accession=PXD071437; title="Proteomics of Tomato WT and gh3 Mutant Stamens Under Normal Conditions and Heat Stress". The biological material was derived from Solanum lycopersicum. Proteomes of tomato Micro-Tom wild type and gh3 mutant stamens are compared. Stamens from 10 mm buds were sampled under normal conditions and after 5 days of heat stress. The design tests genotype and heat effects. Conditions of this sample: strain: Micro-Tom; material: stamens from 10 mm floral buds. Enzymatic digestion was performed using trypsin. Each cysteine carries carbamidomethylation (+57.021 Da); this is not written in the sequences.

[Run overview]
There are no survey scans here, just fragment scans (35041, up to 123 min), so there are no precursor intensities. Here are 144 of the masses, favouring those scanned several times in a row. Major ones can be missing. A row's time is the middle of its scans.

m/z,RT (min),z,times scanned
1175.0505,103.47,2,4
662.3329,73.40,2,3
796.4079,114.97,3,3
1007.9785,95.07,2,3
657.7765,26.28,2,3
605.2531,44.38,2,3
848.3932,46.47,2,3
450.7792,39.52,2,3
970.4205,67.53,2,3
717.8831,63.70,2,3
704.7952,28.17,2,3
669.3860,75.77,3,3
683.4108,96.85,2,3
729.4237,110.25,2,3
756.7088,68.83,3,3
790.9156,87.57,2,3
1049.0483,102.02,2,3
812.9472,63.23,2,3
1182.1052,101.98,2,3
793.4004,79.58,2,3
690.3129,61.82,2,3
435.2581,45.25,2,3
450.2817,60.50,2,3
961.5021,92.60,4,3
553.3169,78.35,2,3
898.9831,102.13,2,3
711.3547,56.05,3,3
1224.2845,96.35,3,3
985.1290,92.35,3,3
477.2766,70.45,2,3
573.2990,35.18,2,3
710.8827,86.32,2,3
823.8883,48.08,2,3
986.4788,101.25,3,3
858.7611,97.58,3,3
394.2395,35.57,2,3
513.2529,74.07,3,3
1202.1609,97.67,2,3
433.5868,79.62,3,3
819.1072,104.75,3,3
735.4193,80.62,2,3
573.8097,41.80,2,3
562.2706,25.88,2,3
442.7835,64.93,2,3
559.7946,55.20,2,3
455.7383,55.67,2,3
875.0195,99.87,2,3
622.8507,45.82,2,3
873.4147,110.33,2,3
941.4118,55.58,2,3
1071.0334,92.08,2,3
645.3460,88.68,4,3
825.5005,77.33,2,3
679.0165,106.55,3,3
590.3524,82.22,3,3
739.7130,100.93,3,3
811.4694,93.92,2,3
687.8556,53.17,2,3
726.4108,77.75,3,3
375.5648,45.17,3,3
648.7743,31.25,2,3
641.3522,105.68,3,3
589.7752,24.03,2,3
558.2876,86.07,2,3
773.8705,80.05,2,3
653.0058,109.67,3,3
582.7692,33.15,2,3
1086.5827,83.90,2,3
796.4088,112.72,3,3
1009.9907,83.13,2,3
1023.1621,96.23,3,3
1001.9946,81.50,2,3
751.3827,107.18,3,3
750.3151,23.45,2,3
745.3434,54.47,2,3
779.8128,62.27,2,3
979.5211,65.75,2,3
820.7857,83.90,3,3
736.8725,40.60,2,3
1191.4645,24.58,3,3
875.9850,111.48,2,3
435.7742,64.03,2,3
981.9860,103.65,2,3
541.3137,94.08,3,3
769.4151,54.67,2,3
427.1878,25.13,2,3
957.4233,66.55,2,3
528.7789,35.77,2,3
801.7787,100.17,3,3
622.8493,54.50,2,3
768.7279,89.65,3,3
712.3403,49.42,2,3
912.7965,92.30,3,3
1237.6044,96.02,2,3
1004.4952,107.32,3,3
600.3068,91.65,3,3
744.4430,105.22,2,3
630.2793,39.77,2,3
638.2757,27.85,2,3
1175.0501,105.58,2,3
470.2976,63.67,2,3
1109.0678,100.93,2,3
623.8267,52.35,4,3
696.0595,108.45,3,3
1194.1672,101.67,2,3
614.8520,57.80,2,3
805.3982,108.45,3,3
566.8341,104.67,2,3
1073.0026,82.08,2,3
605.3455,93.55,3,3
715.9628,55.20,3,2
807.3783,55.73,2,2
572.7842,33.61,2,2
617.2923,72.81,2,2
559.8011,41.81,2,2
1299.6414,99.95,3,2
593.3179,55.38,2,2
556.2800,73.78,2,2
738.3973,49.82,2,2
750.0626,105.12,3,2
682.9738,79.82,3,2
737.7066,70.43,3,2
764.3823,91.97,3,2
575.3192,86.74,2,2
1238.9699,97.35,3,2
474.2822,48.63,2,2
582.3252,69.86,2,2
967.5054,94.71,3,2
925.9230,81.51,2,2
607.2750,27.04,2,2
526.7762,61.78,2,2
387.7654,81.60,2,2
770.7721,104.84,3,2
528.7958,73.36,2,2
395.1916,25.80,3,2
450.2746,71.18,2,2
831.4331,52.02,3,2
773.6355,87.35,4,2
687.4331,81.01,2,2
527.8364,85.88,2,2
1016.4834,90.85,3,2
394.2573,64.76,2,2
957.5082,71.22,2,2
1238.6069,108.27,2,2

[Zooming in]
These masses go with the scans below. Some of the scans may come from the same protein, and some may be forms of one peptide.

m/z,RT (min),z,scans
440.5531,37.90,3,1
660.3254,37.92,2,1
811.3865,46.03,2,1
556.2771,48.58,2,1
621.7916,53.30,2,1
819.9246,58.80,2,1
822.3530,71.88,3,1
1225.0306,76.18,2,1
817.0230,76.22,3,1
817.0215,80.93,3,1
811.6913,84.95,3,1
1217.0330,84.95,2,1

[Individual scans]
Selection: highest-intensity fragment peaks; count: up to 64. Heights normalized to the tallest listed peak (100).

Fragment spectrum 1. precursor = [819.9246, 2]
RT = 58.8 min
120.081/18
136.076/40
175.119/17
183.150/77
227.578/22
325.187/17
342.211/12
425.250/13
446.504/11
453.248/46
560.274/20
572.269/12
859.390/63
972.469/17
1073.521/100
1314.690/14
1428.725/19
Ions assigned: -
ID: no reliable match

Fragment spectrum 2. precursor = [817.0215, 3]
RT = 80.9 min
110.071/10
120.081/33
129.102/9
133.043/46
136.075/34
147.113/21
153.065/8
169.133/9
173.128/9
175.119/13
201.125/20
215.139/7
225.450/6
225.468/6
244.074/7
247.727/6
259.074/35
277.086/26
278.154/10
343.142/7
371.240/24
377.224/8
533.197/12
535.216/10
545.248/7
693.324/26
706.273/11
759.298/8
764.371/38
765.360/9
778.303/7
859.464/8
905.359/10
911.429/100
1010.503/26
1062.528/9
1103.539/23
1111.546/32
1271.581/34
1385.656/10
Ions assigned: y1+ 147.113 | y2+ 278.154 | y3+ 377.224 | y6+ 693.324 | y7+ 764.371 | y8+ 911.429 | y9+ 1010.503 | y10+ 1111.546 | y11+ 1271.581 | b2+ 277.086 | b6+ 706.273 | b8+ 905.359 | y1-H2O+ 129.102 | b2-H2O+ 259.074 | b7-H2O+ 759.298 | IS-CO internal 173.128 | IS internal 201.125 | immonium F 120.081 | immonium C(cam) 133.043
ID: EM(ox)ISNDAQCLCTVFANSDVMK (99%)

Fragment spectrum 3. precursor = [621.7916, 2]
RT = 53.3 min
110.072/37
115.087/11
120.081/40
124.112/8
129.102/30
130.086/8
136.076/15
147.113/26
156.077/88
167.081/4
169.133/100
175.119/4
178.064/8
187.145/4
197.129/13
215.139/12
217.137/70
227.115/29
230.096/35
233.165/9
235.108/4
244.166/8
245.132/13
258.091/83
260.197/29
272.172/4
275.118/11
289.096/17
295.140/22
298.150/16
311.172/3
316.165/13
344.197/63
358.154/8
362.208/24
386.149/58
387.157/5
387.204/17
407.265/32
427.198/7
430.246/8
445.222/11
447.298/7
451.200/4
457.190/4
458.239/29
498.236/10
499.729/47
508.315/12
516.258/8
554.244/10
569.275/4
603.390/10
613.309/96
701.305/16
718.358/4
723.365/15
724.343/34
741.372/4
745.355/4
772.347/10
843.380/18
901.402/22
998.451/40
Ions assigned: y1+ 156.077 | y2+ 227.115 | y3+ 298.150 | y4+ 445.222 | y5+ 516.258 | y6+ 613.309 | y7+ 741.372 | y8+ 901.402 | y8++ 451.200 | y9+ 998.451 | y9++ 499.729 | b2+ 245.132 | y7-NH3+ 724.343 | a2+ 217.137 | PAF internal 316.165 | PCQ internal 386.149 | PAFA internal 387.204 | CQPA internal 457.190 | PAFAA internal 458.239 | PCQPAF internal 701.305 | immonium H 110.072 | immonium F 120.081
ID: LMPCQPAFAAH (99%)

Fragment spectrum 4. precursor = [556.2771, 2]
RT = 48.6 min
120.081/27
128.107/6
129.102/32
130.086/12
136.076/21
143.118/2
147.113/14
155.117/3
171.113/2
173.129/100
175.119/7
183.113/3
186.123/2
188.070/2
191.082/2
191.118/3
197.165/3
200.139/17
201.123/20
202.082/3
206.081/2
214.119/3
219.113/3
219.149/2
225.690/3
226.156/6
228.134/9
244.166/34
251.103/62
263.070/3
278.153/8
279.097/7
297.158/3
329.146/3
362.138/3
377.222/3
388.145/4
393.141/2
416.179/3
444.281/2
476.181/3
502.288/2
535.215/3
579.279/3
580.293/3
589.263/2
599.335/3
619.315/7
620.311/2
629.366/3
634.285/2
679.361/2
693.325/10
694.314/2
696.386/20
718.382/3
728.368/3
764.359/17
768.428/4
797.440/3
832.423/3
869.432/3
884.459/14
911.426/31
Relative to scan 2, this peptide measures about 1337.50 Da lighter. Recurring here: scan 2's y1+, y2+, y3+, y6+, y7+ and y8+.
Ions assigned: y1+ 147.113 | y2+ 278.153 | y3+ 377.222 | y5+ 579.279 | y6+ 693.325 | y7+ 764.359 | y8+ 911.426 | b2+ 201.123 | b6+ 620.311 | y1-H2O+ 129.102 | y1-NH3+ 130.086 | b2-H2O+ 183.113 | a2+ 173.129 | FA-CO internal 191.118 | NS internal 202.082 | FA internal 219.113 | ANSD internal 388.145 | NSDV internal 416.179 | immonium F 120.081
ID: TVFANSDVMK (99%)

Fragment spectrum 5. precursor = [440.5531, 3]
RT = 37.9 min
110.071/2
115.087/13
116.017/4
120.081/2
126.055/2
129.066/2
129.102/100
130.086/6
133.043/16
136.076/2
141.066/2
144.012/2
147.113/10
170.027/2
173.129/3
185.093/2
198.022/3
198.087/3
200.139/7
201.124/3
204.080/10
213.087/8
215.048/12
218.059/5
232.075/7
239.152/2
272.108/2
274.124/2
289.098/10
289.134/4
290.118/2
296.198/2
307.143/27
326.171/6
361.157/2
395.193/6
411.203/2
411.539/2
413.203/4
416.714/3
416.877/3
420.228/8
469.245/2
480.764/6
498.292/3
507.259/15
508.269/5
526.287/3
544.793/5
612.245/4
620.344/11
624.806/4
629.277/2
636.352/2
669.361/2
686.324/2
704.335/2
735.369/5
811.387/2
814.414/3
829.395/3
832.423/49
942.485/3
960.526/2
Ions assigned: y1+ 147.113 | y2+ 307.143 | y3+ 420.228 | y4+ 507.259 | y5+ 620.344 | y6+ 735.369 | y7+ 832.423 | y7++ 416.714 | y8+ 960.526 | y8++ 480.764 | y10++ 544.793 | y11++ 624.806 | y11+++ 416.877 | b2+ 232.075 | b3+ 289.098 | y1-H2O+ 129.102 | y1-NH3+ 130.086 | y2-H2O+ 289.134 | y2-NH3+ 290.118 | y7-H2O+ 814.414 | a2+ 204.080 | GA internal 129.066 | LS-CO internal 173.129 | PD-CO internal 185.093 | AK internal 200.139 | LS internal 201.124 | PD internal 213.087 | CG internal 218.059 | LC internal 274.124 | PDL internal 326.171 | SLC internal 361.157 | PDLS internal 413.203 | PDLSL internal 526.287 | immonium C(cam) 133.043
ID: ACGAKPDLSLCK (99%)

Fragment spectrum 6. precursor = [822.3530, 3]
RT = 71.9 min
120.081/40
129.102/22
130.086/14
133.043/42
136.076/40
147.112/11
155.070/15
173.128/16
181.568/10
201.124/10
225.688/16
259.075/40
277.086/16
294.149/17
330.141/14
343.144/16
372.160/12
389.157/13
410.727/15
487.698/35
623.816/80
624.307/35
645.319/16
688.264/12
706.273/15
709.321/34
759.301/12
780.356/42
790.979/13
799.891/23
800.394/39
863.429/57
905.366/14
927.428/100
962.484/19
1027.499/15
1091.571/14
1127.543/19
Compared with scan 2, this peptide measures about 15.99 Da heavier. The peaks in common include scan 2's b2+, b6+, b8+ and y1+. Moved by the same mass: that scan's y2+ to 294.149, y6+ to 709.321, y7+ to 780.356, y8+ to 927.428, y10+ to 1127.543.
Ions assigned: y1+ 147.112 | y2+ 294.149 | y6+ 709.321 | y7+ 780.356 | y8+ 927.428 | y10+ 1127.543 | b2+ 277.086 | b6+ 706.273 | b8+ 905.366 | y1-H2O+ 129.102 | y1-NH3+ 130.086 | y6-CH4SO+ 645.319 | y8-CH4SO+ 863.429 | b2-H2O+ 259.075 | b3-H2O+ 372.160 | b6-H2O+ 688.264 | b7-H2O+ 759.301 | IS-CO internal 173.128 | IS internal 201.124 | immonium F 120.081 | immonium C(cam) 133.043
ID: EM(ox)ISNDAQCLCTVFANSDVM(ox)K (90%)

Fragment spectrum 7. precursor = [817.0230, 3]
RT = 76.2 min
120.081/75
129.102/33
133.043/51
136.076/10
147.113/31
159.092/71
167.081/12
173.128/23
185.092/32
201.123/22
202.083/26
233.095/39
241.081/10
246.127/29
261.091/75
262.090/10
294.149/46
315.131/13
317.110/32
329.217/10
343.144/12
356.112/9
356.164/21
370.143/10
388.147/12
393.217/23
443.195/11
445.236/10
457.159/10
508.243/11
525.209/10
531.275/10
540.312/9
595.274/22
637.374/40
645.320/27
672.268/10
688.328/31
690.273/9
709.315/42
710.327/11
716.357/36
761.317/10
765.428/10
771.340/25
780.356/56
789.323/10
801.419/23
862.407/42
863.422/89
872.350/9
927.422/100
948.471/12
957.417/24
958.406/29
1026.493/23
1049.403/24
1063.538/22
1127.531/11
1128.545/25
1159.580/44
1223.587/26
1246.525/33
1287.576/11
Against scan 6, the neutral mass is about 15.99 Da lighter. Recurring here: that scan's y1+, y2+, y6+, y7+, y8+ and y10+. Shifted by that mass: scan 6's b2+ to 261.091, b6+ to 690.273.
Ions assigned: y1+ 147.113 | y2+ 294.149 | y3+ 393.217 | y4+ 508.243 | y5+ 595.274 | y6+ 709.315 | y7+ 780.356 | y8+ 927.422 | y9+ 1026.493 | y10+ 1127.531 | y11+ 1287.576 | b2+ 261.091 | b6+ 690.273 | b7+ 761.317 | b9+ 1049.403 | y1-H2O+ 129.102 | y3-CH4SO+ 329.217 | y5-CH4SO+ 531.275 | y6-CH4SO+ 645.320 | y7-CH4SO+ 716.357 | y8-CH4SO+ 863.422 | y10-CH4SO+ 1063.538 | b3-H2O+ 356.164 | b4-H2O+ 443.195 | b6-H2O+ 672.268 | b8-NH3+ 872.350 | a2+ 233.095 | DAQ internal 315.131 | SND internal 317.110 | SNDA internal 388.147 | immonium F 120.081 | immonium C(cam) 133.043
ID: EMISNDAQCLCTVFANSDVM(ox)K (99%)

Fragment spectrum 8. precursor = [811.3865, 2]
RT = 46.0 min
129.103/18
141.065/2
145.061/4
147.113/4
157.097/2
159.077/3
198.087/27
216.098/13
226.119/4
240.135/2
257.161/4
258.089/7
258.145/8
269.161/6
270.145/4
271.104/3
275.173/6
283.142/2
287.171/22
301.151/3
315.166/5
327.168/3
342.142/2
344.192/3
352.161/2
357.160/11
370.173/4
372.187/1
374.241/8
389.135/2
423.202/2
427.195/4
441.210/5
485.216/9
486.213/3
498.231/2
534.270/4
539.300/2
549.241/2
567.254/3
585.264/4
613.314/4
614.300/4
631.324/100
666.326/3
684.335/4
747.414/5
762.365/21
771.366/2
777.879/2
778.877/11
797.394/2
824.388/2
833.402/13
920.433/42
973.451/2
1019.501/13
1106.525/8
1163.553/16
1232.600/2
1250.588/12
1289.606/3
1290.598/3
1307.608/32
Ions assigned: y1+ 147.113 | y2+ 275.173 | y3+ 374.241 | y4+ 534.270 | y5+ 631.324 | y6+ 762.365 | y7+ 833.402 | y8+ 920.433 | y9+ 1019.501 | y10+ 1106.525 | y11+ 1163.553 | y12+ 1250.588 | y13+ 1307.608 | b2+ 159.077 | b3+ 216.098 | b4+ 315.166 | b5+ 372.187 | y1-H2O+ 129.103 | y2-H2O+ 257.161 | y2-NH3+ 258.145 | y5-NH3+ 614.300 | y13-H2O+ 1289.606 | b2-H2O+ 141.065 | b3-H2O+ 198.087 | b6-H2O+ 441.210 | b7-H2O+ 498.231 | b8-H2O+ 585.264 | b9-H2O+ 684.335 | b10-H2O+ 771.366 | a4+ 287.171 | a5+ 344.192 | SG internal 145.061 | GV internal 157.097 | PC internal 258.089 | SGVG internal 301.151 | PCV internal 357.160 | PCVQ internal 485.216 | y13-H2O+ isotope 1290.598
ID: ASGVGSGSVSAMPCVQK (99%)

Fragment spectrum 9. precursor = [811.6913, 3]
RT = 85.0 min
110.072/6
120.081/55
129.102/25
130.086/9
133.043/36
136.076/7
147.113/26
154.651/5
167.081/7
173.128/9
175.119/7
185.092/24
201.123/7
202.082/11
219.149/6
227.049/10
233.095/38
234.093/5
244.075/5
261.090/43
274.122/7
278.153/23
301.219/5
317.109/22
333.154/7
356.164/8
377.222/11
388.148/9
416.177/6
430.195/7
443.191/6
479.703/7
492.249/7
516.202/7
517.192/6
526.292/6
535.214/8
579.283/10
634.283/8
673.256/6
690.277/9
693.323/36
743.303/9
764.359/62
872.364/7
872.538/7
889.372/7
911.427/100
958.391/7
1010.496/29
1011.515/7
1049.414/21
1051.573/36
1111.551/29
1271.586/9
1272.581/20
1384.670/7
Relative to scan 2, this peptide measures about 15.99 Da lighter. Shared peaks include that scan's y2+, y3+, y6+, y7+, y8+, y9+, y10+ and y11+. Shifted by that mass: scan 2's b2+ to 261.090, b6+ to 690.277, b8+ to 889.372.
Ions assigned: y1+ 147.113 | y2+ 278.153 | y3+ 377.222 | y4+ 492.249 | y5+ 579.283 | y6+ 693.323 | y7+ 764.359 | y8+ 911.427 | y9+ 1010.496 | y10+ 1111.551 | y11+ 1271.586 | y12+ 1384.670 | b2+ 261.090 | b6+ 690.277 | b8+ 889.372 | b9+ 1049.414 | y1-H2O+ 129.102 | y1-NH3+ 130.086 | b3-H2O+ 356.164 | b4-H2O+ 443.191 | b6-NH3+ 673.256 | b7-H2O+ 743.303 | a2+ 233.095 | IS-CO internal 173.128 | IS internal 201.123 | SN internal 202.082 | CL internal 274.122 | SND internal 317.109 | FAN internal 333.154 | SNDA internal 388.148 | NSDV internal 416.177 | ISND internal 430.195 | immonium F 120.081 | immonium C(cam) 133.043
ID: EMISNDAQCLCTVFANSDVMK (99%)

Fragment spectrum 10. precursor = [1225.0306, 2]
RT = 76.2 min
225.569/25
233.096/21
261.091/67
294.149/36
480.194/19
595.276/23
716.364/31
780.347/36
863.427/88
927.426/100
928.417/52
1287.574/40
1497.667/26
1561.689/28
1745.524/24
The same neutral mass as scan 7, in a different charge state and at about the same time. Shared peaks include that scan's b2+, y2+, y5+, y8+ and y11+.
Ions assigned: y2+ 294.149 | y5+ 595.276 | y8+ 927.426 | y11+ 1287.574 | b2+ 261.091 | y7-CH4SO+ 716.364 | y8-CH4SO+ 863.427 | a2+ 233.096
ID: EMISNDAQCLCTVFANSDVM(ox)K (90%)

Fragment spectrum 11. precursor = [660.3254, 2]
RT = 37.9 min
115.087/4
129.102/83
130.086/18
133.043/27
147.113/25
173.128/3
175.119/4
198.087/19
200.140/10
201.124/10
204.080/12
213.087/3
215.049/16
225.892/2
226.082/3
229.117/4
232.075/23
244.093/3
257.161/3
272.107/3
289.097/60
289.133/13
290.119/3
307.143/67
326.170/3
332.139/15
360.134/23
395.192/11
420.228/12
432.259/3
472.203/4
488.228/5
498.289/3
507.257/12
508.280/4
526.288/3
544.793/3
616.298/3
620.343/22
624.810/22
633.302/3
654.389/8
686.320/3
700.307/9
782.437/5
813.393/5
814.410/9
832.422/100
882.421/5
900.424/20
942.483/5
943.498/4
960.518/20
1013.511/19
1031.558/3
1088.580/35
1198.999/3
Same neutral mass as scan 5, at another charge and at about the same time. Shared peaks include that scan's y2+, y3+, y4+, y5+, y7+, y8+, y10++ and y11++.
Ions assigned: y1+ 147.113 | y2+ 307.143 | y3+ 420.228 | y4+ 507.257 | y5+ 620.343 | y7+ 832.422 | y8+ 960.518 | y9+ 1031.558 | y10+ 1088.580 | y10++ 544.793 | y11++ 624.810 | b2+ 232.075 | b3+ 289.097 | b4+ 360.134 | b5+ 488.228 | b7+ 700.307 | b8+ 813.393 | b9+ 900.424 | b10+ 1013.511 | y1-H2O+ 129.102 | y1-NH3+ 130.086 | y2-H2O+ 289.133 | y2-NH3+ 290.119 | y7-H2O+ 814.410 | y8-NH3+ 943.498 | y11-NH3++ 616.298 | b9-H2O+ 882.421 | a2+ 204.080 | a4+ 332.139 | LS-CO internal 173.128 | AK internal 200.140 | LS internal 201.124 | PD internal 213.087 | DL internal 229.117 | GAK internal 257.161 | PDL internal 326.170 | PDLSL internal 526.288 | PDLSLC internal 686.320 | immonium C(cam) 133.043
ID: ACGAKPDLSLCK (99%)

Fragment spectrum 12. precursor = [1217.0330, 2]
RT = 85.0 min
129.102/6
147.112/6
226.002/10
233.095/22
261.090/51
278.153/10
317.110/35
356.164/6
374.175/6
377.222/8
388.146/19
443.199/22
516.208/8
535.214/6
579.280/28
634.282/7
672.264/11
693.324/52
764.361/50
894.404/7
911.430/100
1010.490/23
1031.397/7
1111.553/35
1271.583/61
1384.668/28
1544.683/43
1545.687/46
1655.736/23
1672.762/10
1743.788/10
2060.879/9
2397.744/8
Same neutral mass as scan 9, at another charge and at about the same time. Shared peaks include scan 9's y5+, y6+, y7+, y8+, y9+, y10+, y11+ and y12+.
Ions assigned: y1+ 147.112 | y2+ 278.153 | y3+ 377.222 | y5+ 579.280 | y6+ 693.324 | y7+ 764.361 | y8+ 911.430 | y9+ 1010.490 | y10+ 1111.553 | y11+ 1271.583 | y12+ 1384.668 | y13+ 1544.683 | y14+ 1672.762 | y15+ 1743.788 | b2+ 261.090 | b3+ 374.175 | y1-H2O+ 129.102 | y8-NH3+ 894.404 | y14-NH3+ 1655.736 | b3-H2O+ 356.164 | b4-H2O+ 443.199 | b6-H2O+ 672.264 | b9-H2O+ 1031.397 | a2+ 233.095 | SND internal 317.110 | SNDA internal 388.146 | y13+ isotope 1545.687
ID: EMISNDAQCLCTVFANSDVMK (99%)

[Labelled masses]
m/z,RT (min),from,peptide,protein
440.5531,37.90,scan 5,ACGAKPDLSLCK,Bifunctional inhibitor/plant lipid transfer protein/seed storage helical domain-containing protein (A0A3Q7FU02)
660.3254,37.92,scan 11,ACGAKPDLSLCK,Bifunctional inhibitor/plant lipid transfer protein/seed storage helical domain-containing protein (A0A3Q7FU02)
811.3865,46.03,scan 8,ASGVGSGSVSAMPCVQK,Bifunctional inhibitor/plant lipid transfer protein/seed storage helical domain-containing protein (A0A3Q7FU02)
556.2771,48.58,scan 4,TVFANSDVMK,Bifunctional inhibitor/plant lipid transfer protein/seed storage helical domain-containing protein (A0A3Q7FU02)
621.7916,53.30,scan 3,LMPCQPAFAAH,Bifunctional inhibitor/plant lipid transfer protein/seed storage helical domain-containing protein (A0A3Q7FU02)
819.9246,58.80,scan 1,unknown,-
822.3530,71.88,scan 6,EM(ox)ISNDAQCLCTVFANSDVM(ox)K,Bifunctional inhibitor/plant lipid transfer protein/seed storage helical domain-containing protein (A0A3Q7FU02)
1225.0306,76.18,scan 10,EMISNDAQCLCTVFANSDVM(ox)K,Bifunctional inhibitor/plant lipid transfer protein/seed storage helical domain-containing protein (A0A3Q7FU02)
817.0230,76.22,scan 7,EMISNDAQCLCTVFANSDVM(ox)K,Bifunctional inhibitor/plant lipid transfer protein/seed storage helical domain-containing protein (A0A3Q7FU02)
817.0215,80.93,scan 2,EM(ox)ISNDAQCLCTVFANSDVMK,Bifunctional inhibitor/plant lipid transfer protein/seed storage helical domain-containing protein (A0A3Q7FU02)
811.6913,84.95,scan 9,EMISNDAQCLCTVFANSDVMK,Bifunctional inhibitor/plant lipid transfer protein/seed storage helical domain-containing protein (A0A3Q7FU02)
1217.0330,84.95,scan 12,EMISNDAQCLCTVFANSDVMK,Bifunctional inhibitor/plant lipid transfer protein/seed storage helical domain-containing protein (A0A3Q7FU02)

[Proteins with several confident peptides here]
- Scans 2, 3, 4, 5, 6, 7, 8, 9, 10, 11 and 12: 5 peptides of Bifunctional inhibitor/plant lipid transfer protein/seed storage helical domain-containing protein (LOC101258842, A0A3Q7FU02). These scans cover residues 37-64, 78-98 and 113-124 of its 178 residues.